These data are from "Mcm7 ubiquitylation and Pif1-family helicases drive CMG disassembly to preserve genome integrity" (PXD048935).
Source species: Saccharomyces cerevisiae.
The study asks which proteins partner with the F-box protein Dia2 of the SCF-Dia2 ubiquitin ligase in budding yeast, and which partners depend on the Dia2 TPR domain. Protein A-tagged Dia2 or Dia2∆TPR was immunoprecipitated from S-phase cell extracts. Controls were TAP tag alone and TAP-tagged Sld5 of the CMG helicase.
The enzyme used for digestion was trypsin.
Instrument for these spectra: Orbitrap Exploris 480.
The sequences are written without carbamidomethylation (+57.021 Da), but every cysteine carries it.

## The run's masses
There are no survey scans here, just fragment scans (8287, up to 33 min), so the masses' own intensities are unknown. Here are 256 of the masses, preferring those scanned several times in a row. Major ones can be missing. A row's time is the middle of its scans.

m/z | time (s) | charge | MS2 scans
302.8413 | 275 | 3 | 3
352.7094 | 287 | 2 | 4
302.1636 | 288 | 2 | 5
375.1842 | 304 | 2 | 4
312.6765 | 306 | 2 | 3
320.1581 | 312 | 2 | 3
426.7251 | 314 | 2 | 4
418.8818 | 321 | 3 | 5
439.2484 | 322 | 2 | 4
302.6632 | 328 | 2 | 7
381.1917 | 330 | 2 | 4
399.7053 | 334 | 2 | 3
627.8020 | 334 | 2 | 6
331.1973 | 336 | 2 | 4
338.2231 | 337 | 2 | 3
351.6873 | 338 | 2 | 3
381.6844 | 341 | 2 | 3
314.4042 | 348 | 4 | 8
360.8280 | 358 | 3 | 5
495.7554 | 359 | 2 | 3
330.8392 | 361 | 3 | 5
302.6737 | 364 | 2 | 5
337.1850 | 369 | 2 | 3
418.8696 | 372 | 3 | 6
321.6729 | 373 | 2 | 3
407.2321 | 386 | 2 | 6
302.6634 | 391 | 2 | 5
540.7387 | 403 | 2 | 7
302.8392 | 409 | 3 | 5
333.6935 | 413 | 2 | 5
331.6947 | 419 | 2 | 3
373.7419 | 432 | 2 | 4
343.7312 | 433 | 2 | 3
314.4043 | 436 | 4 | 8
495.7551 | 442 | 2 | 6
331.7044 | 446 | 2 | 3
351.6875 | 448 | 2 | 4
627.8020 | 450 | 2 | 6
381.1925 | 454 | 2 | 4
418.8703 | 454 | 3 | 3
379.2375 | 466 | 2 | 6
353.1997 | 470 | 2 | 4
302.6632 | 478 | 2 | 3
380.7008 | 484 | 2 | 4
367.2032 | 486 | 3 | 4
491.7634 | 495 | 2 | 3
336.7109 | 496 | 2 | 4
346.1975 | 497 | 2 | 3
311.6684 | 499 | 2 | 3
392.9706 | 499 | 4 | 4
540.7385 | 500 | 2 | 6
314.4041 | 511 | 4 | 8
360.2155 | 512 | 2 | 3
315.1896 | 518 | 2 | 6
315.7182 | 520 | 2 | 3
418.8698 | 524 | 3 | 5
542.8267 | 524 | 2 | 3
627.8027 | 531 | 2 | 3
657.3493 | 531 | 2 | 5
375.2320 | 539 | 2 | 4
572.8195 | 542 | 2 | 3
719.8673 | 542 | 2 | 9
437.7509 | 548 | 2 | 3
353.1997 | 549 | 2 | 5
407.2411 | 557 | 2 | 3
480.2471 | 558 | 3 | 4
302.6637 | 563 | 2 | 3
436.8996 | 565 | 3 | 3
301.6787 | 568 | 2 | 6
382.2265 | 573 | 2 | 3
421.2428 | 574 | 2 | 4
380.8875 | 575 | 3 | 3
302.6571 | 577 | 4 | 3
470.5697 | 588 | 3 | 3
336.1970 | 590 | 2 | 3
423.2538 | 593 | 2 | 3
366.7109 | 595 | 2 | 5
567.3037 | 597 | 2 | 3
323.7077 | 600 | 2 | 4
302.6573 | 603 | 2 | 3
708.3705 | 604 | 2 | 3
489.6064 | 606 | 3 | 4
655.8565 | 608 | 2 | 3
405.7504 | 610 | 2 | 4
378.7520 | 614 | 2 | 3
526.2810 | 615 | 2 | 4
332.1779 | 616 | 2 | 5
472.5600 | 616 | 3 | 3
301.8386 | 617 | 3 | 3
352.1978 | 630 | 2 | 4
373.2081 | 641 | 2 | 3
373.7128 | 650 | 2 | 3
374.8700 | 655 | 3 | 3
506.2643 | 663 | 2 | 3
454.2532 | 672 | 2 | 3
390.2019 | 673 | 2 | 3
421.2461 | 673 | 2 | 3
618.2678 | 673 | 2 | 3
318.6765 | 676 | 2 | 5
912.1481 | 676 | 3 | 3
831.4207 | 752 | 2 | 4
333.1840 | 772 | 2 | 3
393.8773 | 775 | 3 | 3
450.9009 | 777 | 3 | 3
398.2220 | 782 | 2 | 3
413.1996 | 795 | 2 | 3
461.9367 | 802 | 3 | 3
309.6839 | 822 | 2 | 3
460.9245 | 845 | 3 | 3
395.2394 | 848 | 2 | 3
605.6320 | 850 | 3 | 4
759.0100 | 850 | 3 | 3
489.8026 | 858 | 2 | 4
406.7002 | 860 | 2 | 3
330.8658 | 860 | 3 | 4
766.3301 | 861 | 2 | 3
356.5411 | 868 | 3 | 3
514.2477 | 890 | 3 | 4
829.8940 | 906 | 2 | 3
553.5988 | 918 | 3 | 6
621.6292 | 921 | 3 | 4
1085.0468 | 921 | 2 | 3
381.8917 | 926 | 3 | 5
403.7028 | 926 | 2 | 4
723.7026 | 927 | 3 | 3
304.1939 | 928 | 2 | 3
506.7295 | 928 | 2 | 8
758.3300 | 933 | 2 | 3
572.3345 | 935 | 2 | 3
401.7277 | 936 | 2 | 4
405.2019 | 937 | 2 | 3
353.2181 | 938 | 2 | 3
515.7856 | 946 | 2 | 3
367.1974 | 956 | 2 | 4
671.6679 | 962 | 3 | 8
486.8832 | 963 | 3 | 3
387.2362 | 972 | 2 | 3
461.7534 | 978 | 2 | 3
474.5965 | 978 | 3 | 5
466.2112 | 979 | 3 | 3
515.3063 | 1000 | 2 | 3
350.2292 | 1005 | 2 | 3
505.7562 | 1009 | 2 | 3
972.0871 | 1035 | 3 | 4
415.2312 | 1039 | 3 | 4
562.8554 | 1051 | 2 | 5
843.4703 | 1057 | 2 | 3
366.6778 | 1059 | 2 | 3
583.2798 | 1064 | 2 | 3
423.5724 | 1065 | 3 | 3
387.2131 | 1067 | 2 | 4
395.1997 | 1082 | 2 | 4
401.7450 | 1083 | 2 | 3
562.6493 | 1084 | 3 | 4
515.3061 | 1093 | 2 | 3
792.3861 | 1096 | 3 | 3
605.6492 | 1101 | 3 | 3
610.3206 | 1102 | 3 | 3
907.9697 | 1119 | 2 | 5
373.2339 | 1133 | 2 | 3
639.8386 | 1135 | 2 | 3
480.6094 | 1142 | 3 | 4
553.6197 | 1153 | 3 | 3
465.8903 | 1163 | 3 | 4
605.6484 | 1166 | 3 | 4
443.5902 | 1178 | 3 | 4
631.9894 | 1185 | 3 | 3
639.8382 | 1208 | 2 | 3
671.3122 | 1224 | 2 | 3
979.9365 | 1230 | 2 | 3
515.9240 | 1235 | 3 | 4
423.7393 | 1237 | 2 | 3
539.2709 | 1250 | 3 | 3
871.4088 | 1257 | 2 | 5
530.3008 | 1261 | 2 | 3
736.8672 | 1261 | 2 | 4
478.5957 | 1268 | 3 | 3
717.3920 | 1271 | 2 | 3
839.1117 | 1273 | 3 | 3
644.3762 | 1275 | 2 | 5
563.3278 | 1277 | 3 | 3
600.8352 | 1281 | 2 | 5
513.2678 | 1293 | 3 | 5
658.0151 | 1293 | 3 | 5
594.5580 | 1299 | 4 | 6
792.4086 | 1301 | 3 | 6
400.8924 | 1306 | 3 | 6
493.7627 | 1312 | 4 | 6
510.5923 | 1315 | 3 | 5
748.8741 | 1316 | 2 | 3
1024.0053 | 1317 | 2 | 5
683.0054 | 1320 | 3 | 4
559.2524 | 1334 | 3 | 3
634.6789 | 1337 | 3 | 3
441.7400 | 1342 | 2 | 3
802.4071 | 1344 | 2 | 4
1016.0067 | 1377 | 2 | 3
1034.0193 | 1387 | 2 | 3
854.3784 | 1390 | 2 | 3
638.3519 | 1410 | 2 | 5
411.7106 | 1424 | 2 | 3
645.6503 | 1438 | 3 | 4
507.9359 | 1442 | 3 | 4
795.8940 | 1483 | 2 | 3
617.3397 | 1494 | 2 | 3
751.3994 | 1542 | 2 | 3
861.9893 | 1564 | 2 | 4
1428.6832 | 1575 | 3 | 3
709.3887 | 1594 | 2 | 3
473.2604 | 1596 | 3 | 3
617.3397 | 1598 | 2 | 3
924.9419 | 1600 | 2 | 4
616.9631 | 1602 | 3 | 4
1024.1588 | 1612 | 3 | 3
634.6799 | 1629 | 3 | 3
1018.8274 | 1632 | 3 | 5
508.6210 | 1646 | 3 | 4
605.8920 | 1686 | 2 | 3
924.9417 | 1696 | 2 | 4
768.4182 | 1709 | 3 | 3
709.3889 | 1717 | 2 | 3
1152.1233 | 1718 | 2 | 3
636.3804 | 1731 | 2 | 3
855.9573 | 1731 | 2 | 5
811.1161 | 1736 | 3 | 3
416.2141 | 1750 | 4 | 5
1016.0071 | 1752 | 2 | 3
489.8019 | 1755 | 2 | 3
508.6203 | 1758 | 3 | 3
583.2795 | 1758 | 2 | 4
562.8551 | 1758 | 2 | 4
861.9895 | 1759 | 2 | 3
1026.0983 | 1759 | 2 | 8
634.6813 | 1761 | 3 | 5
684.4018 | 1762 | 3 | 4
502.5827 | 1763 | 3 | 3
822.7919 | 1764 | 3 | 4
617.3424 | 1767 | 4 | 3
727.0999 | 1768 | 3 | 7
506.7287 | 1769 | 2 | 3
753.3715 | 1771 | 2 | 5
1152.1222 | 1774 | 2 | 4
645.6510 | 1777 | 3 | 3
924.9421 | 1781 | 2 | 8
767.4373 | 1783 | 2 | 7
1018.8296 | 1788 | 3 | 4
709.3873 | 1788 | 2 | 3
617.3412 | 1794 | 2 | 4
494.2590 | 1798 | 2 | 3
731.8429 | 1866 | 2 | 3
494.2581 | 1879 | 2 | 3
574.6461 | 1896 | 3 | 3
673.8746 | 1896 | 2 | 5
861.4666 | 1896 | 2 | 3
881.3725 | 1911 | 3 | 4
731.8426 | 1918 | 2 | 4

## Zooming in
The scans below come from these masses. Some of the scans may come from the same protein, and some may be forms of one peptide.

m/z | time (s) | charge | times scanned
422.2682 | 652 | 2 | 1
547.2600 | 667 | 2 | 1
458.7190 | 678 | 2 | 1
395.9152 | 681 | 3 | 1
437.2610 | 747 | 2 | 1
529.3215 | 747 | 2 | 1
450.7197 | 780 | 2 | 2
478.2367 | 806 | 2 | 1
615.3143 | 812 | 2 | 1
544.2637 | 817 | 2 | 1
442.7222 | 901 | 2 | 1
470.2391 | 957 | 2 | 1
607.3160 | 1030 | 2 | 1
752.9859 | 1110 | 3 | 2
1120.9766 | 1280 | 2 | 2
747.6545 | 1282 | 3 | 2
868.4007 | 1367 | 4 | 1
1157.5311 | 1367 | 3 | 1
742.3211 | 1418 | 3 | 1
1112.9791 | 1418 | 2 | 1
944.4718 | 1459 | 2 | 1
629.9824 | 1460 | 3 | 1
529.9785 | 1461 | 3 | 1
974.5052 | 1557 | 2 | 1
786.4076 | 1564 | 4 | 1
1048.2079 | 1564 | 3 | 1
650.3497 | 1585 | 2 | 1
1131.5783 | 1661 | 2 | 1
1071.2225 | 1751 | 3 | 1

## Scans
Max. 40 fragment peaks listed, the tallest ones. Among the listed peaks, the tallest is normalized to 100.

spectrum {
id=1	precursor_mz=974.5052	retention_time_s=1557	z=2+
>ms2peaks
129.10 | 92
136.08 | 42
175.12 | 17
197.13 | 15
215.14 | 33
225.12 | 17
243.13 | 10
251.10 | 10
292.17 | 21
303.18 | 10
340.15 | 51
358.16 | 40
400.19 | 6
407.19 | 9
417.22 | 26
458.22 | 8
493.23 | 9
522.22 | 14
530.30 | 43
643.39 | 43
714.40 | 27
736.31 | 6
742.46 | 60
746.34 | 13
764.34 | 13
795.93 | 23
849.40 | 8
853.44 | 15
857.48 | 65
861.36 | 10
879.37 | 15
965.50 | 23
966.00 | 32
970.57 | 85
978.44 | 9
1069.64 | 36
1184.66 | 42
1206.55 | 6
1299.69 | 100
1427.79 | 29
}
Interpreted peaks: Y immonium 136.08, y1 175.12, a2 215.14, b2-H2O 225.12, b2 243.13, internal YK 292.17, y2 303.18, b3-H2O 340.15, b3 358.16, y3-NH3 400.19, internal DYK 407.19, y3 417.22, internal KDDV 458.22, internal DYKD 522.22, y4 530.30, y5 643.39, y12++ 714.40, y6 742.46, b6-H2O 746.34, b6 764.34, y13++ 795.93, y14++ 853.44, y7 857.48, b7-H2O 861.36, b7 879.37, precursor-H2O++ 965.50, precursor-NH3++ 966.00, y8 970.57, b8 978.44, y9 1069.64, y10 1184.66, b10 1206.55, y11 1299.69, y12 1427.79
First choice: EIDYKDDVLDVILNQR (confident)
Protein: DNA replication licensing factor MCM7 (MCM7, P38132)

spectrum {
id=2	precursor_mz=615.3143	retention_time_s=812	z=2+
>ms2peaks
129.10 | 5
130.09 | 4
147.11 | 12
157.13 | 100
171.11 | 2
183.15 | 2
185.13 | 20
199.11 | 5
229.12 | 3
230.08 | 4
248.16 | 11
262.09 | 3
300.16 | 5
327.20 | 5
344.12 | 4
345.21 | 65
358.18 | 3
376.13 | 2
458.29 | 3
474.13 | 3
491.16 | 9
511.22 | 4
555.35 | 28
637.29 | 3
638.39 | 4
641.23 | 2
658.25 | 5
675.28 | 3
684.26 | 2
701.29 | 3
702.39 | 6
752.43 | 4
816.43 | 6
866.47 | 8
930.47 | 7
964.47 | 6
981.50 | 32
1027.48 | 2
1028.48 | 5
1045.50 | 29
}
Interpreted peaks: y1-H2O 129.10, y1-NH3 130.09, y1 147.11, a2 157.13, internal PT-CO 171.11, b2 185.13, internal PT 199.11, internal ID 229.12, internal DN 230.08, y2 248.16, internal NM(+15.99) 262.09, b3 300.16, y3-H2O 327.20, internal DNN 344.12, y3 345.21, internal M(+15.99)PL 358.18, internal NNM(+15.99) 376.13, y4 458.29, internal DNNM(+15.99) 491.16, b5-NH3 511.22, y5 555.35, y6-CH4SO 638.39, b6-NH3 658.25, b6 675.28, y6 702.39, y7-CH4SO 752.43, y7 816.43, y8-CH4SO 866.47, y8 930.47, y9-CH4SO 981.50, y9-H2O 1027.48, y9-NH3 1028.48, y9 1045.50
First choice: AIDNNM(+15.99)PLPTK (confident)
Protein: DNA replication licensing factor MCM7 (MCM7, P38132)

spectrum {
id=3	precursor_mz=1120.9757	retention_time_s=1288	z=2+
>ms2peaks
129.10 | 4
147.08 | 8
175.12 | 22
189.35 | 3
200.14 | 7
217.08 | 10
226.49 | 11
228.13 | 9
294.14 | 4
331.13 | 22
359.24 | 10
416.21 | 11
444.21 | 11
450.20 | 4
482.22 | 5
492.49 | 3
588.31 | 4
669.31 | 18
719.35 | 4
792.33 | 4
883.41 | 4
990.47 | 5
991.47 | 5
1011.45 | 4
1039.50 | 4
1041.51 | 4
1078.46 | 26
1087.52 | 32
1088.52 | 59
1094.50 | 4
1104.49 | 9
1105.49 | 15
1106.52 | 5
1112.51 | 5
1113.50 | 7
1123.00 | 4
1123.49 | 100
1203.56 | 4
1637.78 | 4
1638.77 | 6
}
Interpreted peaks: y1 175.12, b2 217.08, b3 331.13, y3 359.24, a4 416.21, b4 444.21, y5 588.31, y6 719.35, y9 990.47, y9 isotope 991.47, y10 1087.52
First choice: SENLMDTTM(+15.99)DPPSSMNDALR (leaning); or SENLM(+15.99)DTTMDPPSSMNDALR (doubtful)
Protein: DNA replication licensing factor MCM7 (MCM7, P38132)

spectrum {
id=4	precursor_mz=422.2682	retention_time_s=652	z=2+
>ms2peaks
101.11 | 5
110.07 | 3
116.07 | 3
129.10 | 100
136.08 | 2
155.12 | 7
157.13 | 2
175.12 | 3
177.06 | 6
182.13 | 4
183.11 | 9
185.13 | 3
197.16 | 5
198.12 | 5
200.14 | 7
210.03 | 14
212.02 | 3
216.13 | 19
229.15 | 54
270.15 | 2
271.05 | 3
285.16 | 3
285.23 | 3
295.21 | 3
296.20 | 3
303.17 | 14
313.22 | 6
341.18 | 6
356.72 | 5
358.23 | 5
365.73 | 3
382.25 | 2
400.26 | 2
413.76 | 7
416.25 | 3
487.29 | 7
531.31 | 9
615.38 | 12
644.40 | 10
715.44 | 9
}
Interpreted peaks: a1 101.11, internal AI-CO 157.13, b2-H2O 182.13, b2-NH3 183.11, internal AI 185.13, internal SK-H2O 198.12, b2 200.14, internal SK 216.13, y2 229.15, internal SSK-H2O 285.16, a3 285.23, b3-H2O 295.21, b3-NH3 296.20, internal SSK 303.17, b3 313.22, b7++ 356.72, y7++ 358.23, b4-H2O 382.25, b4 400.26, precursor-NH3++ 413.76, internal ISSK 416.25, b5 487.29, y5 531.31, b6 615.38, y6 644.40, y7 715.44
First choice: KAISSKPL (confident)
Protein: DNA replication licensing factor MCM7 (MCM7, P38132)

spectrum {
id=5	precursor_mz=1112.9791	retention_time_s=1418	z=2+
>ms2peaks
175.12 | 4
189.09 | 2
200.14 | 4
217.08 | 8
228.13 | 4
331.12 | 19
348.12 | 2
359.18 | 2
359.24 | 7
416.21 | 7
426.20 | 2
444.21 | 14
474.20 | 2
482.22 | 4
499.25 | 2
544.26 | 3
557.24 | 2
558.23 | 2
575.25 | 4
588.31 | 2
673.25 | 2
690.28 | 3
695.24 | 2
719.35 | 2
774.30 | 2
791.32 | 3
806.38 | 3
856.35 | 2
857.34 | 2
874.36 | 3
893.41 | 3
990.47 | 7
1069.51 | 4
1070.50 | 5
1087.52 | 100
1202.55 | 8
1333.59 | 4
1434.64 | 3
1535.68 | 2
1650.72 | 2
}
Interpreted peaks: y1 175.12, a2 189.09, internal NL-CO 200.14, b2 217.08, internal NL 228.13, b3 331.12, internal MDT 348.12, internal NLM 359.18, y3 359.24, a4 416.21, b4-H2O 426.20, b4 444.21, internal NLMD 474.20, y10++ 544.26, b5-H2O 557.24, b5-NH3 558.23, b5 575.25, y5 588.31, b6-NH3 673.25, b6 690.28, y6 719.35, b7-NH3 774.30, b7 791.32, y7 806.38, b8-H2O 874.36, y8 893.41, y9 990.47, y10-H2O 1069.51, y10-NH3 1070.50, y10 1087.52, y11 1202.55, y12 1333.59, y13 1434.64, y14 1535.68, y15 1650.72
First choice: SENLMDTTMDPPSSMNDALR (confident)
Protein: DNA replication licensing factor MCM7 (MCM7, P38132)

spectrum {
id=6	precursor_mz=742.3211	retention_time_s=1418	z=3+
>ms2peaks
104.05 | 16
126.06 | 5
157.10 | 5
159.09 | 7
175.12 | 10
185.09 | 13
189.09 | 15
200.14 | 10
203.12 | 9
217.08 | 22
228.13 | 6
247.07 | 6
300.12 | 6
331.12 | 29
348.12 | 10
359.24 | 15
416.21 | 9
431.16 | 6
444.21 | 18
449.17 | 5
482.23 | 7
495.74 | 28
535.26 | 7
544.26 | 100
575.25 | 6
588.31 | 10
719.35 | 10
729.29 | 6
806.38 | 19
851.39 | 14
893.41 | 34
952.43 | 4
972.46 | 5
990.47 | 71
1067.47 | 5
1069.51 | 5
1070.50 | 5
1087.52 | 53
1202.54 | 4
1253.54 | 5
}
Same neutral mass as scan 5, at another charge and at about the same time. Recurring here: that scan's y5, y6, y7, y8, y9, y10, y10++ and y11.
Interpreted peaks: M immonium 104.05, internal PS-CO 157.10, y1 175.12, internal PS 185.09, a2 189.09, internal NL-CO 200.14, b2 217.08, internal NL 228.13, internal MD 247.07, b3 331.12, internal MDT 348.12, y3 359.24, a4 416.21, b4 444.21, internal MDTT 449.17, y9++ 495.74, y10-H2O++ 535.26, y10++ 544.26, b5 575.25, y5 588.31, y6 719.35, y7 806.38, y8 893.41, y9-H2O 972.46, y9 990.47, y10-H2O 1069.51, y10-NH3 1070.50, y10 1087.52, y11 1202.54
First choice: SENLMDTTMDPPSSMNDALR (confident)
Protein: DNA replication licensing factor MCM7 (MCM7, P38132)

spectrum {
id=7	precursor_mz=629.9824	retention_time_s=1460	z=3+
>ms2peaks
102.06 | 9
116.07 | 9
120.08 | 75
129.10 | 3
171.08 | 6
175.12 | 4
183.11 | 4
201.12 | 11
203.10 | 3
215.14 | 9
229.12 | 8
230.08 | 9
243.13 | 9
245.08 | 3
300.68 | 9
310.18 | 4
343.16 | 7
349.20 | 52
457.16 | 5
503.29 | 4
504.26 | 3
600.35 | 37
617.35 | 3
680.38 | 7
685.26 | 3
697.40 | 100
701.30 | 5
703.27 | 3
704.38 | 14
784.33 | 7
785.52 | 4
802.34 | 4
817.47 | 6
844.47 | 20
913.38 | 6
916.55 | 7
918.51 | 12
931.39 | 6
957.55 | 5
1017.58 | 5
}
Interpreted peaks: a1 102.06, F immonium 120.08, y1 175.12, a2 201.12, internal LT 215.14, b2 229.12, internal EL 243.13, internal ED 245.08, y5++ 300.68, b3-H2O 310.18, y6++ 349.20, y4 503.29, y5 600.35, y6-NH3 680.38, y6 697.40, b6 701.30, b7-H2O 784.33, b7 802.34, y7 844.47, b8-H2O 913.38, b8 931.39, y8 957.55
First choice: EVVEDETELFPPNLTR (confident)
Protein: DNA replication licensing factor MCM7 (MCM7, P38132)

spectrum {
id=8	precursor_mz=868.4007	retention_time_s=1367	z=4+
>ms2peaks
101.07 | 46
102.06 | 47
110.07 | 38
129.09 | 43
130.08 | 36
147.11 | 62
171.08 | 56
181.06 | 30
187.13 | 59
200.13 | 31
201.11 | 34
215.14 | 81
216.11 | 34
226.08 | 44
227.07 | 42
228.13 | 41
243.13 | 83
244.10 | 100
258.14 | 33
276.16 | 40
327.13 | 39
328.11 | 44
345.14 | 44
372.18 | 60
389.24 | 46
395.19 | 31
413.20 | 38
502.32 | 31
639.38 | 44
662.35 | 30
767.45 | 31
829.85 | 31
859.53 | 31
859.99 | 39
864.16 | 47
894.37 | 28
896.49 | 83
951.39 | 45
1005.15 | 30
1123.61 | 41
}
Interpreted peaks: a1 101.07, E immonium 102.06, H immonium 110.07, y1-NH3 130.08, internal TL 215.14, b2-H2O 226.08, b2-NH3 227.07, internal IE 243.13, b2 244.10, y2-H2O 258.14, y2 276.16, b3-H2O 327.13, b3-NH3 328.11, b3 345.14, y3 389.24, y4 502.32, y5 639.38, y11++ 662.35, y6 767.45, b15-H2O++ 829.85, b16-H2O++ 894.37, y7 896.49, b17-H2O++ 951.39, y9 1123.61
First choice: QDTLSSDATRNENEDENLDAENIEQHLLEK (fairly confident)
Protein: DNA replication licensing factor MCM7 (MCM7, P38132)

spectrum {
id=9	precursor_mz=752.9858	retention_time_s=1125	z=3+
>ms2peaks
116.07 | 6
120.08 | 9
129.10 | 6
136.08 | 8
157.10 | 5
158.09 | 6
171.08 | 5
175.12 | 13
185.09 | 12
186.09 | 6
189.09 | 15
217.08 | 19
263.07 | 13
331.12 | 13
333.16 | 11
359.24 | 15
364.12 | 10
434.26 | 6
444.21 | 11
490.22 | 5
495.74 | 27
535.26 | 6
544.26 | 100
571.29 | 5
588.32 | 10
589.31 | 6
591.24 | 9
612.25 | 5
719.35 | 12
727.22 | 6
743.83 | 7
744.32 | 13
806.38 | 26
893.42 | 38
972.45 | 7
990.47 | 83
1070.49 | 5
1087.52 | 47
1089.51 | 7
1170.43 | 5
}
Relative to scan 5, the neutral mass is about 31.99 Da heavier. Shared peaks include scan 5's y1, y3, y6, y7, y8, y9, y10 and y10++.
Interpreted peaks: internal PS-CO 157.10, y1-NH3 158.09, y1 175.12, internal PS 185.09, a2 189.09, b2 217.08, internal M(+15.99)D 263.07, b3 331.12, y3 359.24, internal M(+15.99)DT 364.12, b4 444.21, y9++ 495.74, y10-H2O++ 535.26, y10++ 544.26, y5-NH3 571.29, b5 591.24, y6 719.35, y7 806.38, y8 893.42, y9-H2O 972.45, y9 990.47, y10-NH3 1070.49, y10 1087.52, b10 1170.43
First choice: SENLM(+15.99)DTTM(+15.99)DPPSSMNDALR (confident)
Protein: DNA replication licensing factor MCM7 (MCM7, P38132)

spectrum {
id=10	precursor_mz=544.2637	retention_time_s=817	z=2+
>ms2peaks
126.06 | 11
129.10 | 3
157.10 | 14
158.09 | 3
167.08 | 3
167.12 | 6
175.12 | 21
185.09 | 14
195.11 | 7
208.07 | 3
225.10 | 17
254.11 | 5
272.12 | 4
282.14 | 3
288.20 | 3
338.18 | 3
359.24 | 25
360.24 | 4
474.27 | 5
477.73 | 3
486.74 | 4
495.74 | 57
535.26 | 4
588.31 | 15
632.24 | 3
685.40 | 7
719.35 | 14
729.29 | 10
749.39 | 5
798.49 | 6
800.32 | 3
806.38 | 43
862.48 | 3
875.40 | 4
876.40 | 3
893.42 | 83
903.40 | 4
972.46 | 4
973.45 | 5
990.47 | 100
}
Compared with scan 6, the neutral mass is about 1137.43 Da lighter. The peaks in common include scan 6's y1, y3, y5, y6, y7, y8, y9 and y9++.
Interpreted peaks: internal PS-CO 157.10, y1-NH3 158.09, internal PS-H2O 167.08, a2 167.12, y1 175.12, internal PS 185.09, b2 195.11, internal PSS-H2O 254.11, internal PSS 272.12, b3 282.14, y2 288.20, y3 359.24, y4 474.27, y9-H2O++ 486.74, y9++ 495.74, precursor-H2O++ 535.26, y5 588.31, internal PSSMND 632.24, y6 719.35, b7 729.29, b8 800.32, y7 806.38, y8-H2O 875.40, y8-NH3 876.40, y8 893.42, y9-H2O 972.46, y9-NH3 973.45, y9 990.47
First choice: PPSSMNDALR (confident)
Protein: DNA replication licensing factor MCM7 (MCM7, P38132)

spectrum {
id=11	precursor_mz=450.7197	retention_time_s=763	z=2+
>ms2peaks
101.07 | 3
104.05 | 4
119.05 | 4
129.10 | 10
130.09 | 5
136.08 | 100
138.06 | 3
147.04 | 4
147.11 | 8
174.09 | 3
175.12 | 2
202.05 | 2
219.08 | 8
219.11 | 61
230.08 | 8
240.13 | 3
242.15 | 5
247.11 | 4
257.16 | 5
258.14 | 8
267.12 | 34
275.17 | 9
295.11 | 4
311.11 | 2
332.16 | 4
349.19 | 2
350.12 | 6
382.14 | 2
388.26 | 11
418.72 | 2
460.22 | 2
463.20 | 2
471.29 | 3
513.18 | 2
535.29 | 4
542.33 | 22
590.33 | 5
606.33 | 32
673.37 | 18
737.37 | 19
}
Interpreted peaks: Q immonium 101.07, M immonium 104.05, y1-H2O 129.10, y1-NH3 130.09, Y immonium 136.08, y1 147.11, internal AM(+15.99) 219.08, internal LQ 242.15, y2-H2O 257.16, y2-NH3 258.14, a2 267.12, y2 275.17, b2 295.11, internal AM(+15.99)L 332.16, internal MAM(+15.99) 350.12, y3 388.26, internal AM(+15.99)LQ 460.22, internal MAM(+15.99)L 463.20, y4-CH4SO 471.29, b4 513.18, y4 535.29, y5-CH4SO 542.33, y5 606.33, y6-CH4SO 673.37, y6 737.37
First choice: YMAM(+15.99)LQK (confident)
Protein: DNA replication licensing factor MCM7 (MCM7, P38132)

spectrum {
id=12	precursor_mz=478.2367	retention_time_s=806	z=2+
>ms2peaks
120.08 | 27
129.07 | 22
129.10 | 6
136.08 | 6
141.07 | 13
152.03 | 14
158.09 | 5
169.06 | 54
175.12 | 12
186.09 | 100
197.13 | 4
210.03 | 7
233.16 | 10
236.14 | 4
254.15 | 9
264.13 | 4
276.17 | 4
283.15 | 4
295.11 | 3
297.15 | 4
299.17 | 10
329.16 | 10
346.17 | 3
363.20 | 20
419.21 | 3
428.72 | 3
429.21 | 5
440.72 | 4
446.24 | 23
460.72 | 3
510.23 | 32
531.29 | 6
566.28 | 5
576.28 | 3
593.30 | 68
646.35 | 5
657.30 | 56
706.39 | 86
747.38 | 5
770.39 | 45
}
Interpreted peaks: F immonium 120.08, a2 158.09, b2-NH3 169.06, y1 175.12, b2 186.09, y2 276.17, internal FM(+15.99) 295.11, y5-CH4SO++ 297.15, b3 299.17, y5++ 329.16, y3-NH3 346.17, y3 363.20, b4-NH3 429.21, y7-H2O++ 440.72, b4 446.24, y4 510.23, y5-CH4SO 593.30, y5 657.30, y6-CH4SO 706.39, y6 770.39
First choice: GQLFM(+15.99)STR (confident)
Protein: DNA replication licensing factor MCM7 (MCM7, P38132)

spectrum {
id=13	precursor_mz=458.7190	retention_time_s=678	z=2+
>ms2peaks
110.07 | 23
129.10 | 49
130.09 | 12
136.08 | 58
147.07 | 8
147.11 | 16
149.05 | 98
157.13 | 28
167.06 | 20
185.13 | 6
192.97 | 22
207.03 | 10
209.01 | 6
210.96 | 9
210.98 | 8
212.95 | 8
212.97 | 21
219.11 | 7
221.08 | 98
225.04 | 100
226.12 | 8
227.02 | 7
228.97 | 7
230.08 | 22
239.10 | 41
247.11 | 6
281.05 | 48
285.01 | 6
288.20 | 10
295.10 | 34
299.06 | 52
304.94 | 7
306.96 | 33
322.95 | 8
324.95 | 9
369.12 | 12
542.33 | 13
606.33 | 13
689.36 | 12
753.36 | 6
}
Relative to scan 11, this peptide measures about 16.00 Da heavier. Shared peaks include scan 11's y1 and y5. Moved by the same mass: that scan's y6 to 753.36.
Interpreted peaks: y1-H2O 129.10, y1-NH3 130.09, Y immonium 136.08, y1 147.11, b2-CH4SO 247.11, y5-CH4SO 542.33, y5 606.33, y6-CH4SO 689.36, y6 753.36
First choice: YM(+15.99)AM(+15.99)LQK (fairly confident)
Protein: DNA replication licensing factor MCM7 (MCM7, P38132)

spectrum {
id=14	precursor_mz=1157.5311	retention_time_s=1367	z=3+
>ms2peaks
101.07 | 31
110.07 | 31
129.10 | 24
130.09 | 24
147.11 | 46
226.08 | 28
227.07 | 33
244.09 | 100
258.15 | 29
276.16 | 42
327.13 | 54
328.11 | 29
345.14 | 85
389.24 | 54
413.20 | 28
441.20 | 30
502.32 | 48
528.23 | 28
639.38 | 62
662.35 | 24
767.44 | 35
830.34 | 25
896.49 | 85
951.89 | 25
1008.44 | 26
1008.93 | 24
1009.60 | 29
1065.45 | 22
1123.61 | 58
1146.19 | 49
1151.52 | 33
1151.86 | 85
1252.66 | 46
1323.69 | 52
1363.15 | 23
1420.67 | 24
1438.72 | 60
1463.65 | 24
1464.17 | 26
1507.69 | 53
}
The same neutral mass as scan 8, in a different charge state and at about the same time. Recurring here: that scan's y2, y3, y4, y5, y6, y7, y9 and y11++.
Interpreted peaks: a1 101.07, H immonium 110.07, y1-H2O 129.10, y1-NH3 130.09, y1 147.11, b2-H2O 226.08, b2-NH3 227.07, b2 244.09, y2-H2O 258.15, y2 276.16, b3-H2O 327.13, b3-NH3 328.11, b3 345.14, y3 389.24, b4-NH3 441.20, y4 502.32, b5-NH3 528.23, y5 639.38, y11++ 662.35, y6 767.44, b15-NH3++ 830.34, y7 896.49, b17-NH3++ 951.89, b19-H2O++ 1065.45, y9 1123.61, precursor-H2O+++ 1151.52, precursor-NH3+++ 1151.86, y10 1252.66, y11 1323.69, y12 1438.72
First choice: QDTLSSDATRNENEDENLDAENIEQHLLEK (fairly confident)
Protein: DNA replication licensing factor MCM7 (MCM7, P38132)

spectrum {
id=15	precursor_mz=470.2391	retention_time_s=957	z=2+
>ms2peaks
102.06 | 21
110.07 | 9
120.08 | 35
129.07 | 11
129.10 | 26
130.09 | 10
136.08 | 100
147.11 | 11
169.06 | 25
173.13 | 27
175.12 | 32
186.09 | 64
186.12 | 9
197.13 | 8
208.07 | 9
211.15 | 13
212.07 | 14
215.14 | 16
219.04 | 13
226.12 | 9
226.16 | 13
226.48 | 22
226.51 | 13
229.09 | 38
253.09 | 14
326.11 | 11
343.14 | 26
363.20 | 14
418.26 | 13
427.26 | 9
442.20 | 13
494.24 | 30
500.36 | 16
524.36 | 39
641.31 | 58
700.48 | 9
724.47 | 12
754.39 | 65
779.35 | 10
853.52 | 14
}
Compared with scan 12, the neutral mass is about 16.00 Da lighter. The peaks in common include that scan's b2, y1 and y3. Moved by the same mass: scan 12's y4 to 494.24, y5 to 641.31, y6 to 754.39.
Interpreted peaks: F immonium 120.08, b2-NH3 169.06, y1 175.12, b2 186.09, y3 363.20, y4 494.24, y5 641.31, y6 754.39
First choice: GQLFMSTR (confident)
Protein: DNA replication licensing factor MCM7 (MCM7, P38132)

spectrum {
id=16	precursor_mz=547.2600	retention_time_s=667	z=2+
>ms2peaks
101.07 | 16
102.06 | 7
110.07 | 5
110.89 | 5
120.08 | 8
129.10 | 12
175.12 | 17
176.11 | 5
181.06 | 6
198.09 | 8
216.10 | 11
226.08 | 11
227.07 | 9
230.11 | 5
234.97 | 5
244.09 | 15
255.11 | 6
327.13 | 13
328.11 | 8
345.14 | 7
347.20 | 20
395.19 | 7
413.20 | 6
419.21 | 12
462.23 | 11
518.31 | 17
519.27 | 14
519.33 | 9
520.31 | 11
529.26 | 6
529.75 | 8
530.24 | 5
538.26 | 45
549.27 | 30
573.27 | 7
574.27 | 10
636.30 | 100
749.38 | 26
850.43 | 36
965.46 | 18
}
Interpreted peaks: a1 101.07, y1 175.12, a2 216.10, b2-H2O 226.08, b2-NH3 227.07, b2 244.09, b3-H2O 327.13, b3-NH3 328.11, b3 345.14, y3 347.20, y4 462.23, precursor-H2O++ 538.26, y5 549.27, y6 636.30, y7 749.38, y8 850.43, y9 965.46
First choice: QDTLSSDATR (confident)
Protein: DNA replication licensing factor MCM7 (MCM7, P38132)

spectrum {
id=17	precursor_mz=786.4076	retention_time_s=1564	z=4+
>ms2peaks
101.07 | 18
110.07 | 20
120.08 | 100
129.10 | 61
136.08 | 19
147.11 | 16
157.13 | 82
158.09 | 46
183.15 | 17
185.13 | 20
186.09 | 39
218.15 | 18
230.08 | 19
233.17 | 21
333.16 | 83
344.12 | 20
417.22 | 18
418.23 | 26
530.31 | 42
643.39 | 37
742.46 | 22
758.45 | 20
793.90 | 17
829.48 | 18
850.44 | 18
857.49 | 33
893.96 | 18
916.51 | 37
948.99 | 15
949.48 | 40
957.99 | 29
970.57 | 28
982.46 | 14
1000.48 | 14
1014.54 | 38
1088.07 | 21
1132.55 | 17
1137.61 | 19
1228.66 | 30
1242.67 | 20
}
Against scan 1, this peptide measures about 1194.61 Da heavier. The peaks in common include scan 1's y3, y4, y5, y6, y7 and y8.
Interpreted peaks: Q immonium 101.07, Y immonium 136.08, a2 157.13, y1-NH3 158.09, b2 185.13, internal DNN 344.12, y3 417.22, y4 530.31, y5 643.39, y6 742.46, y7 857.49, y8 970.57, y19++ 1137.61, y21++ 1242.67
First choice: AIDNNMPLPTKEIDYKDDVLDVILNQR (fairly confident)
Protein: DNA replication licensing factor MCM7 (MCM7, P38132)

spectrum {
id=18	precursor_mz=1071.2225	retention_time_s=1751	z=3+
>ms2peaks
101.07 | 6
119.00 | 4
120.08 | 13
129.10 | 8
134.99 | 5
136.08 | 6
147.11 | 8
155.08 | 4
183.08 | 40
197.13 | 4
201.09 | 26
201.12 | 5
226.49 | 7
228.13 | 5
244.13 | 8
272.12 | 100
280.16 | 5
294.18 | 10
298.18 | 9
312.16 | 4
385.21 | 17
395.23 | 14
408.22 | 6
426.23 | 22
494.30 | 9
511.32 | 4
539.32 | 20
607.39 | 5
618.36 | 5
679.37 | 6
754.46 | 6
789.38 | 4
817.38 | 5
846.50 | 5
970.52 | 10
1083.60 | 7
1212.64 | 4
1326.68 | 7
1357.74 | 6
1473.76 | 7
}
Interpreted peaks: Q immonium 101.07, F immonium 120.08, y1-H2O 129.10, Y immonium 136.08, y1 147.11, b2-H2O 183.08, internal PV 197.13, b2 201.09, internal SI 201.12, internal NL 228.13, a3 244.13, b3 272.12, internal LPS-H2O 280.16, y2 294.18, internal LPS 298.18, internal PVD 312.16, b4 385.21, y3 395.23, y7-H2O++ 426.23, y4 494.30, internal PSIQL 539.32, y5 607.39, y6 754.46, y8 970.52, y9 1083.60, y10 1212.64, y11 1326.68, y12 1473.76
First choice: (+42.01)-SAALPSIQLPVDYNNLFNEITDFLVTFK (confident)
Protein: DNA replication licensing factor MCM7 (MCM7, P38132)

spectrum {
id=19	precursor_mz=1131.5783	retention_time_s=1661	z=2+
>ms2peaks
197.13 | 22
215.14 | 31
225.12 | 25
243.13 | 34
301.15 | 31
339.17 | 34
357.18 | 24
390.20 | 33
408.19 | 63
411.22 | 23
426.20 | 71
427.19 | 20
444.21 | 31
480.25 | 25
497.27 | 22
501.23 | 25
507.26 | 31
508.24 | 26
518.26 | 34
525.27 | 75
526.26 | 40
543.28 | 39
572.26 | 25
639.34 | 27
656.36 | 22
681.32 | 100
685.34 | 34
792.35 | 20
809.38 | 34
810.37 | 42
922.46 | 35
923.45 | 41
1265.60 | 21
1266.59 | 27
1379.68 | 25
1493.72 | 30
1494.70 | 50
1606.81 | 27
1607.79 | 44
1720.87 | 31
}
Interpreted peaks: a2 215.14, b2-H2O 225.12, b2 243.13, internal NSV 301.15, b3-H2O 339.17, b3 357.18, y3 390.20, b4-H2O 426.20, b4-NH3 427.19, b4 444.21, y4-NH3 501.23, y4 518.26, b5-H2O 525.27, b5-NH3 526.26, b5 543.28, b6-NH3 639.34, b6 656.36, y5 681.32, y6-NH3 792.35, y6 809.38, y7 922.46, y10 1265.60, y12 1493.72, y13 1606.81
First choice: ELNSVIIDLDDILQYQNEK (confident)
Protein: DNA replication licensing factor MCM7 (MCM7, P38132)

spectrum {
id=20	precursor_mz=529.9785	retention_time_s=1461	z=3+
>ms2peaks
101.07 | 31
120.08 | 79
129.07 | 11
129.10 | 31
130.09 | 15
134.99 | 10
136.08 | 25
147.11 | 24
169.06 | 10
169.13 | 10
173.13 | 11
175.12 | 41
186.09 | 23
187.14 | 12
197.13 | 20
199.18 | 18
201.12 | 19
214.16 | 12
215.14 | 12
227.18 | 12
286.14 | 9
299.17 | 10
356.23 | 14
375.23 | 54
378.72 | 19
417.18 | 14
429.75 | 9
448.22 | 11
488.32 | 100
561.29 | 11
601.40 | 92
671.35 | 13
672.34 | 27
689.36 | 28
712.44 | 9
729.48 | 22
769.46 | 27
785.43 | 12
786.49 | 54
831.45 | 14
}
Interpreted peaks: a1 101.07, F immonium 120.08, internal TV-CO 173.13, y1 175.12, internal GQ 186.09, internal IT-CO 187.14, internal IT-H2O 197.13, internal LI-CO 199.18, internal TV 201.12, a2 214.16, internal IT 215.14, internal LI 227.18, internal LGQ 299.17, y6-H2O++ 356.23, y3 375.23, internal KGDF 448.22, y4 488.32, y5 601.40, b6-H2O 671.35, b6-NH3 672.34, b6 689.36, y6-NH3 712.44, y7-NH3 769.46, b7-NH3 785.43, y7 786.49
First choice: QIKGDFLGQLITVR (confident)
Protein: DNA replication licensing factor MCM7 (MCM7, P38132)

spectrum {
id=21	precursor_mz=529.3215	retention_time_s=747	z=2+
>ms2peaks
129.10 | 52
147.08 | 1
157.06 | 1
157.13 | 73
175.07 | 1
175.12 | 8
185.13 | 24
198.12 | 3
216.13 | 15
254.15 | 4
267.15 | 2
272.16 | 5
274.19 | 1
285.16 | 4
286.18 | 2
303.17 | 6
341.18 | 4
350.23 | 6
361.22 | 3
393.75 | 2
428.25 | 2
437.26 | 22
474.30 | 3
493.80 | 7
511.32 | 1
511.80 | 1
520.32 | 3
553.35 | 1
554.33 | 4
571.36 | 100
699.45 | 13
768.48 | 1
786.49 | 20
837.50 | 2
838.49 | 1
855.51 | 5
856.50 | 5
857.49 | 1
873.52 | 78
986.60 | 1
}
Interpreted peaks: internal SS-CO 147.08, internal SS-H2O 157.06, a2 157.13, internal SS 175.07, y1 175.12, b2 185.13, internal SK-H2O 198.12, internal SK 216.13, b3-H2O 254.15, b3 272.16, y2 274.19, internal SSK-H2O 285.16, y5++ 286.18, internal SSK 303.17, b4-H2O 341.18, y6++ 350.23, y3 361.22, y7++ 393.75, y8-H2O++ 428.25, y8++ 437.26, y4 474.30, y9++ 493.80, precursor-H2O++ 520.32, y5-H2O 553.35, y5-NH3 554.33, y5 571.36, y6 699.45, y7-H2O 768.48, y7 786.49, y8-H2O 855.51, y8-NH3 856.50, y8 873.52, y9 986.60
First choice: AISSKPLSVR (confident)
Protein: DNA replication licensing factor MCM7 (MCM7, P38132)

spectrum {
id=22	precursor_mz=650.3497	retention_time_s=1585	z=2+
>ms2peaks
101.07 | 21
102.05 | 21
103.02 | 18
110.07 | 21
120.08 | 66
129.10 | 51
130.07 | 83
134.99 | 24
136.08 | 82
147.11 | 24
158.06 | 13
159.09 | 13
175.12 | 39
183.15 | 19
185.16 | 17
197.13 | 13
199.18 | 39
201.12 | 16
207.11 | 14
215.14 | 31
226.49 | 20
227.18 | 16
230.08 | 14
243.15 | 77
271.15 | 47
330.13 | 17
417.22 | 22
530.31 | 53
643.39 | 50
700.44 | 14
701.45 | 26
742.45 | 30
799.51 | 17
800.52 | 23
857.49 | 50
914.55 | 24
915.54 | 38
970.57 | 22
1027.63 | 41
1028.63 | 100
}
Compared with scan 1, the neutral mass is about 648.31 Da lighter. Recurring here: scan 1's y1, y3, y4, y5, y7 and y8. Moved by the same mass: that scan's b8 to 330.13 (b3 here).
Interpreted peaks: Q immonium 101.07, y1 175.12, b3 330.13, y3 417.22, y4 530.31, y5 643.39, y7 857.49, y8 970.57
First choice: DDVLDVILNQR (confident)
Protein: DNA replication licensing factor MCM7 (MCM7, P38132)

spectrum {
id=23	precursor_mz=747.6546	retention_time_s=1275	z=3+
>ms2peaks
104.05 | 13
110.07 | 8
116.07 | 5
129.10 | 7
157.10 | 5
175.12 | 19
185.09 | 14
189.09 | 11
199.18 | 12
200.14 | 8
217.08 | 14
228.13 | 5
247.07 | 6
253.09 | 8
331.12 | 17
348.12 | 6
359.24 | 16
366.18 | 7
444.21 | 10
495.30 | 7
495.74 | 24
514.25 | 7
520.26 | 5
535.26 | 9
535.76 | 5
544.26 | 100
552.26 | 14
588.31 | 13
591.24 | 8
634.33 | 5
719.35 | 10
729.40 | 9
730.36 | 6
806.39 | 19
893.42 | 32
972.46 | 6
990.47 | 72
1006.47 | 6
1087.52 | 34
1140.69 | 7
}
Against scan 9, the neutral mass is about 15.99 Da lighter. Recurring here: scan 9's y3, y6, y7, y8, y9, y9++, y10 and y10++.
Interpreted peaks: M immonium 104.05, internal PS-CO 157.10, y1 175.12, internal PS 185.09, a2 189.09, internal NL-CO 200.14, b2 217.08, internal NL 228.13, internal MD 247.07, b3 331.12, internal TMD 348.12, y3 359.24, b4 444.21, y9++ 495.74, y10-H2O++ 535.26, y10-NH3++ 535.76, y10++ 544.26, y5 588.31, b5 591.24, y6 719.35, y7 806.39, y8 893.42, y9-H2O 972.46, y9 990.47, y10 1087.52
First choice: SENLM(+15.99)DTTMDPPSSMNDALR (fairly confident); or SENLMDTTM(+15.99)DPPSSMNDALR (doubtful)
Protein: DNA replication licensing factor MCM7 (MCM7, P38132)

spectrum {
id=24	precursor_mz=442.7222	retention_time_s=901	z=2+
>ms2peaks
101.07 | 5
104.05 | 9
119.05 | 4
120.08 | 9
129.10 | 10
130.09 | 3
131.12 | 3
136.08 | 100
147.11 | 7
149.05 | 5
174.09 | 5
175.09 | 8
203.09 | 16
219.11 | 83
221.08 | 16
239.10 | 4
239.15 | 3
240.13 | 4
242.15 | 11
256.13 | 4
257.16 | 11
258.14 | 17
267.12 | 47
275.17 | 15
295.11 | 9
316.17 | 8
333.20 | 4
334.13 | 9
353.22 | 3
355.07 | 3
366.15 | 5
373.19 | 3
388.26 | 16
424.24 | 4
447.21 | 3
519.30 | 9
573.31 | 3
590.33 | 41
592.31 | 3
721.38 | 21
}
Relative to scan 11, the neutral mass is about 16.00 Da lighter. The peaks in common include that scan's b2, y1, y2 and y3. Shifted by that mass: that scan's y4 to 519.30, y5 to 590.33, y6 to 721.38.
Interpreted peaks: Q immonium 101.07, M immonium 104.05, y1-H2O 129.10, y1-NH3 130.09, Y immonium 136.08, y1 147.11, internal MA-CO 175.09, internal MA 203.09, internal LQ 242.15, y2-H2O 257.16, y2-NH3 258.14, a2 267.12, y2 275.17, b2 295.11, internal AML 316.17, internal MAM 334.13, b3 366.15, internal MLQ 373.19, y3 388.26, internal MAML 447.21, y4 519.30, y5-NH3 573.31, y5 590.33, y6 721.38
First choice: YMAMLQK (confident)
Protein: DNA replication licensing factor MCM7 (MCM7, P38132)

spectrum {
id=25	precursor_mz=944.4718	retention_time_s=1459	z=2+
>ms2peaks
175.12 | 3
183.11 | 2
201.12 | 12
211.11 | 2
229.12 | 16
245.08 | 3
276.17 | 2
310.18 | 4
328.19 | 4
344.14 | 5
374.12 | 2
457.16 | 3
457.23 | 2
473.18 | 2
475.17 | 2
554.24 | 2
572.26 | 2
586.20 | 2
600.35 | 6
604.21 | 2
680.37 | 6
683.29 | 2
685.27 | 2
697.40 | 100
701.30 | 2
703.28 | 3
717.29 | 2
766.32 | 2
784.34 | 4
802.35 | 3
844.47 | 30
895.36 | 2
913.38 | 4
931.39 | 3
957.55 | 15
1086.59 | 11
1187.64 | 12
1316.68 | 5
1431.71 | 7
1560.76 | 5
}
Same neutral mass as scan 7, at another charge and at about the same time. The peaks in common include scan 7's b6, b7, b8, y1, y5, y6, y7 and y8.
Interpreted peaks: y1 175.12, a2 201.12, b2-H2O 211.11, b2 229.12, internal ED 245.08, y2 276.17, b3-H2O 310.18, b3 328.19, internal EDE 374.12, b4 457.23, internal EDET 475.17, b5-H2O 554.24, b5 572.26, y5 600.35, y6-NH3 680.37, b6-H2O 683.29, y6 697.40, b6 701.30, b7-H2O 784.34, b7 802.35, y7 844.47, b8-H2O 913.38, b8 931.39, y8 957.55, y9 1086.59, y10 1187.64, y11 1316.68, y12 1431.71, y13 1560.76
First choice: EVVEDETELFPPNLTR (confident)
Protein: DNA replication licensing factor MCM7 (MCM7, P38132)

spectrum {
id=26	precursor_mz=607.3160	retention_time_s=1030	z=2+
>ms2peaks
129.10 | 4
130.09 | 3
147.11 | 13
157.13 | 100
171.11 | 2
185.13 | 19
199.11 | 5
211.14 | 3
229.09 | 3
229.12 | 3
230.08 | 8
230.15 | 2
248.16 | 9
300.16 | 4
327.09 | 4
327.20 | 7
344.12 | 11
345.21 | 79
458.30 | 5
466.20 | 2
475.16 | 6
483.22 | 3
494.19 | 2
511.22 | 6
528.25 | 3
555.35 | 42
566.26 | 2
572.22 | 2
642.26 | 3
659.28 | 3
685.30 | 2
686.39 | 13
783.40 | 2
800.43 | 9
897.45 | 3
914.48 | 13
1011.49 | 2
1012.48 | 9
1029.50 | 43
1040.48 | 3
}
Against scan 2, the neutral mass is about 16.00 Da lighter. Shared peaks include scan 2's b2, b3, y1, y2, y3, y4 and y5. Shifted by that mass: that scan's b6 to 659.28, y6 to 686.39, y7 to 800.43, y8 to 914.48, y9 to 1029.50.
Interpreted peaks: y1-H2O 129.10, y1-NH3 130.09, y1 147.11, a2 157.13, internal PT-CO 171.11, b2 185.13, internal PT 199.11, internal PL 211.14, internal NN 229.09, internal ID 229.12, internal DN 230.08, y2-H2O 230.15, y2 248.16, b3 300.16, y3-H2O 327.20, internal DNN 344.12, y3 345.21, y4 458.30, internal DNNM 475.16, b5-NH3 511.22, b5 528.25, y5 555.35, b6-NH3 642.26, b6 659.28, y6 686.39, y7-NH3 783.40, y7 800.43, y8-NH3 897.45, y8 914.48, y9-H2O 1011.49, y9-NH3 1012.48, y9 1029.50
First choice: AIDNNMPLPTK (confident)
Protein: DNA replication licensing factor MCM7 (MCM7, P38132)

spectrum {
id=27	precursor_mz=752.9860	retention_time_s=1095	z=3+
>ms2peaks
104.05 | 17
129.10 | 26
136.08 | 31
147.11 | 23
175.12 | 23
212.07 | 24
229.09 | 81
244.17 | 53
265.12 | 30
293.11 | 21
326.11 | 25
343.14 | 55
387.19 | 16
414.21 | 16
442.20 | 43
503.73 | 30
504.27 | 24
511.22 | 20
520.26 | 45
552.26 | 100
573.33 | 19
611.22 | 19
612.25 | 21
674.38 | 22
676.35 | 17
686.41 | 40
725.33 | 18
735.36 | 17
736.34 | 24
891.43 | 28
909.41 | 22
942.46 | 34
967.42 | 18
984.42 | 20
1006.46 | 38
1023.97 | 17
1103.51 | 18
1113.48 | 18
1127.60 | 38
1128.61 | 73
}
Relative to scan 23, the neutral mass is about 15.99 Da heavier. The peaks in common include scan 23's y1. Moved by the same mass, divided by the ion's charge: that scan's y8 to 909.41, y9 to 1006.46, y9++ to 503.73, y10 to 1103.51, y10++ to 552.26.
Interpreted peaks: M immonium 104.05, y1 175.12, y9++ 503.73, y10-CH4SO++ 520.26, y10++ 552.26, y8 909.41, y9-CH4SO 942.46, y9 1006.46, y10 1103.51
First choice: SENLM(+15.99)DTTMDPPSSM(+15.99)NDALR (tentative); or SENLMDTTM(+15.99)DPPSSM(+15.99)NDALR (doubtful)
Protein: DNA replication licensing factor MCM7 (MCM7, P38132)

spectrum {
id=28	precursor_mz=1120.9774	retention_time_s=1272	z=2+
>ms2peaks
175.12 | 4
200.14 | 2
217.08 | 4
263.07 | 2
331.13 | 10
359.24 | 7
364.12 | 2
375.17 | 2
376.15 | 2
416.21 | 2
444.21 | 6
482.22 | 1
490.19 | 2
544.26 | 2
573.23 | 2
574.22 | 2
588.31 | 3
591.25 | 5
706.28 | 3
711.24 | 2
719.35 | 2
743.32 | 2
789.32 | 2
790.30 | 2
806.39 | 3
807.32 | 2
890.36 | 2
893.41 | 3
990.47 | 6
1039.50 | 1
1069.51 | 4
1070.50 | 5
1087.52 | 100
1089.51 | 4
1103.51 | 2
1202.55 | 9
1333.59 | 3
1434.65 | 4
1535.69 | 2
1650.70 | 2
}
Same neutral mass as scan 23, at another charge and at about the same time. The peaks in common include that scan's y3, y5, y6, y7, y8, y9, y10 and y10++.
Interpreted peaks: y1 175.12, b2 217.08, internal M(+15.99)D 263.07, b3 331.13, y3 359.24, internal M(+15.99)DT 364.12, internal NLM(+15.99) 375.17, internal LM(+15.99)D 376.15, a4 416.21, b4 444.21, internal NLM(+15.99)D 490.19, y10++ 544.26, b5-H2O 573.23, b5-NH3 574.22, y5 588.31, b5 591.25, b6 706.28, y6 719.35, b7-CH4SO 743.32, b7-H2O 789.32, b7-NH3 790.30, y7 806.39, b7 807.32, b8-H2O 890.36, y8 893.41, y9 990.47, y10-H2O 1069.51, y10-NH3 1070.50, y10 1087.52, y11 1202.55, y12 1333.59, y13 1434.65, y14 1535.69, y15 1650.70
First choice: SENLM(+15.99)DTTMDPPSSMNDALR (confident)
Protein: DNA replication licensing factor MCM7 (MCM7, P38132)

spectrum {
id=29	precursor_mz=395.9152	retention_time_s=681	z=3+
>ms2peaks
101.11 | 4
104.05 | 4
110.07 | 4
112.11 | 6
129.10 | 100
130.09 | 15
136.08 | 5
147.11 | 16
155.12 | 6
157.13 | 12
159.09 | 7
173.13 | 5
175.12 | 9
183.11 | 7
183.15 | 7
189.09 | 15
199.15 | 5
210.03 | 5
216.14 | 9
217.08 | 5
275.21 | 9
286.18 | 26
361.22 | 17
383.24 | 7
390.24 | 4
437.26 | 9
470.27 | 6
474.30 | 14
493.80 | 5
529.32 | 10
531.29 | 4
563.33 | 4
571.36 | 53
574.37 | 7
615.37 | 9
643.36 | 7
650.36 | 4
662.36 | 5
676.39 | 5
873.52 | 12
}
Against scan 21, this peptide measures about 128.10 Da heavier. Recurring here: scan 21's y1, y3, y4, y5, y5++, y8, y8++ and y9++.
Interpreted peaks: a1 101.11, y1 175.12, b2-NH3 183.11, y5++ 286.18, y3 361.22, precursor-NH3+++ 390.24, y8++ 437.26, y4 474.30, y9++ 493.80, y10++ 529.32, y5 571.36, b6 615.37, y8 873.52
First choice: KAISSKPLSVR (confident)
Protein: DNA replication licensing factor MCM7 (MCM7, P38132)

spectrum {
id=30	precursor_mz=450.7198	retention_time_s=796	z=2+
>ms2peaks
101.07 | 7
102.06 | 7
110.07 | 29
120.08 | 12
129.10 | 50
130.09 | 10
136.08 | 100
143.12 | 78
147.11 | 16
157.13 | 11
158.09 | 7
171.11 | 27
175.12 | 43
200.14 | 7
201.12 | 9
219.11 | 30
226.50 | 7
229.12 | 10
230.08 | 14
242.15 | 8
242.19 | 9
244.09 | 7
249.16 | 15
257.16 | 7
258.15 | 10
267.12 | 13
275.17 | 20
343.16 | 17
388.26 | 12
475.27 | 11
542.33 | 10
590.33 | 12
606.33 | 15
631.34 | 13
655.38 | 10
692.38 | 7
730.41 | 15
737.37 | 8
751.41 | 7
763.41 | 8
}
The same precursor as scan 11. A modification may sit on another residue here, which would move the fragments between the two sites. Recurring here: that scan's y1, y2, y3 and y6.
Interpreted peaks: Q immonium 101.07, y1-H2O 129.10, y1-NH3 130.09, Y immonium 136.08, y1 147.11, y2-H2O 257.16, y2-NH3 258.15, y2 275.17, y3 388.26, y5 590.33, y6 737.37
First choice: YM(+15.99)AMLQK (leaning); or YMAM(+15.99)LQK (doubtful)
Protein: DNA replication licensing factor MCM7 (MCM7, P38132)

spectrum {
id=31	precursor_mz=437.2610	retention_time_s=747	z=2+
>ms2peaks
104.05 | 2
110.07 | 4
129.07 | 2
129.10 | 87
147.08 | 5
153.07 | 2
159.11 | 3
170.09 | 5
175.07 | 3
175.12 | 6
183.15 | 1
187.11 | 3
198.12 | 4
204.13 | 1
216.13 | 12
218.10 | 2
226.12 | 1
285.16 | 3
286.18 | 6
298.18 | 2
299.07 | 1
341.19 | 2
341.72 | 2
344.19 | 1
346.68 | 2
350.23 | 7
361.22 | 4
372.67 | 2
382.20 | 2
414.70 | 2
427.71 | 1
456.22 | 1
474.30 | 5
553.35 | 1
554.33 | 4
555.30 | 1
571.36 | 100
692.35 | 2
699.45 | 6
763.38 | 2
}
Compared with scan 21, this peptide measures about 184.12 Da lighter. Shared peaks include scan 21's y1, y3, y4, y5, y5++, y6 and y6++.
Interpreted peaks: a2 147.08, internal SV-CO 159.11, b2 175.07, y1 175.12, internal SV 187.11, internal SK-H2O 198.12, internal SK 216.13, b3-H2O 285.16, y5++ 286.18, internal PLS 298.18, y6-NH3++ 341.72, y3-NH3 344.19, y6++ 350.23, y3 361.22, y4 474.30, y5-H2O 553.35, y5-NH3 554.33, y5 571.36, y6 699.45
First choice: SSKPLSVR (confident)
Protein: DNA replication licensing factor MCM7 (MCM7, P38132)

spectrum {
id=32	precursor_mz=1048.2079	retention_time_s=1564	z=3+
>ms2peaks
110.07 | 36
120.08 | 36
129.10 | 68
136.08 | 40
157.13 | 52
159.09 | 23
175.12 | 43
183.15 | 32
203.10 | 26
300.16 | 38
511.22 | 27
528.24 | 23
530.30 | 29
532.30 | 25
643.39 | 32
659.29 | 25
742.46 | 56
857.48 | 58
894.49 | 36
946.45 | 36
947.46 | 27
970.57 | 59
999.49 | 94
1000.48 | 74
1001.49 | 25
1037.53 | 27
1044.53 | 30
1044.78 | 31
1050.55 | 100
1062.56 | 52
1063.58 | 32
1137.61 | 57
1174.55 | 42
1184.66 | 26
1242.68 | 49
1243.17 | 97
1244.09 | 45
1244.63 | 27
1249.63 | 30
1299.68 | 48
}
The same neutral mass as scan 17, in a different charge state and at about the same time. Shared peaks include that scan's y4, y5, y6, y7, y8, y19++ and y21++.
Interpreted peaks: Y immonium 136.08, a2 157.13, y1 175.12, b3 300.16, b5-NH3 511.22, b5 528.24, y4 530.30, y5 643.39, b6 659.29, y6 742.46, y7 857.48, y8 970.57, y19++ 1137.61, y10 1184.66, y21++ 1242.68, y11 1299.68
First choice: AIDNNMPLPTKEIDYKDDVLDVILNQR (fairly confident)
Protein: DNA replication licensing factor MCM7 (MCM7, P38132)

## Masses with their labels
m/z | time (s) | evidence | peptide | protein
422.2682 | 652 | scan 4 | KAISSKPL | MCM7
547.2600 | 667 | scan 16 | QDTLSSDATR | MCM7
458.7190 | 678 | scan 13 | YM(+15.99)AM(+15.99)LQK | MCM7
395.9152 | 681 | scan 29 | KAISSKPLSVR | MCM7
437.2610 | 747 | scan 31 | SSKPLSVR | MCM7
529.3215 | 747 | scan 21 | AISSKPLSVR | MCM7
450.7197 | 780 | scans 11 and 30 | YMAM(+15.99)LQK | MCM7
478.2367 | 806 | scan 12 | GQLFM(+15.99)STR | MCM7
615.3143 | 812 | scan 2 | AIDNNM(+15.99)PLPTK | MCM7
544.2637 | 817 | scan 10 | PPSSMNDALR | MCM7
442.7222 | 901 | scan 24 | YMAMLQK | MCM7
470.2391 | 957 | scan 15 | GQLFMSTR | MCM7
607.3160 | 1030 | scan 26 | AIDNNMPLPTK | MCM7
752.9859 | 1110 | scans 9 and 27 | SENLM(+15.99)DTTM(+15.99)DPPSSMNDALR | MCM7
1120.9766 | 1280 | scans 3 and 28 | SENLM(+15.99)DTTMDPPSSMNDALR | MCM7
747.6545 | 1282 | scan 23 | SENLM(+15.99)DTTMDPPSSMNDALR (site uncertain) | MCM7
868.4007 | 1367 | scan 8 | QDTLSSDATRNENEDENLDAENIEQHLLEK | MCM7
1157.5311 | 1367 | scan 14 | QDTLSSDATRNENEDENLDAENIEQHLLEK | MCM7
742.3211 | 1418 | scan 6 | SENLMDTTMDPPSSMNDALR | MCM7
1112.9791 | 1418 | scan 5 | SENLMDTTMDPPSSMNDALR | MCM7
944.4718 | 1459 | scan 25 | EVVEDETELFPPNLTR | MCM7
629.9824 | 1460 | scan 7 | EVVEDETELFPPNLTR | MCM7
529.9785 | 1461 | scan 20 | QIKGDFLGQLITVR | MCM7
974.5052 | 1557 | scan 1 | EIDYKDDVLDVILNQR | MCM7
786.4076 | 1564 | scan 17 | AIDNNMPLPTKEIDYKDDVLDVILNQR | MCM7
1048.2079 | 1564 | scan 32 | AIDNNMPLPTKEIDYKDDVLDVILNQR | MCM7
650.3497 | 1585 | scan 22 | DDVLDVILNQR | MCM7
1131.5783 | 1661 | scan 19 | ELNSVIIDLDDILQYQNEK | MCM7
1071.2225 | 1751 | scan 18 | (+42.01)-SAALPSIQLPVDYNNLFNEITDFLVTFK | MCM7

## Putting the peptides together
- Scans 1, 2, 3, 4, 5, 6, 7, 8, 9, 10, 11, 12, 13, 14, 15, 16, 17, 18, 19, 20, 21, 22, 23, 24, 25, 26, 27, 28, 29, 30, 31 and 32: 18 peptides of DNA replication licensing factor MCM7 (MCM7, P38132). These scans cover residues 2-59, 63-69, 74-92, 120-146, 163-198, 218-242 and 296-303 of its 845 residues.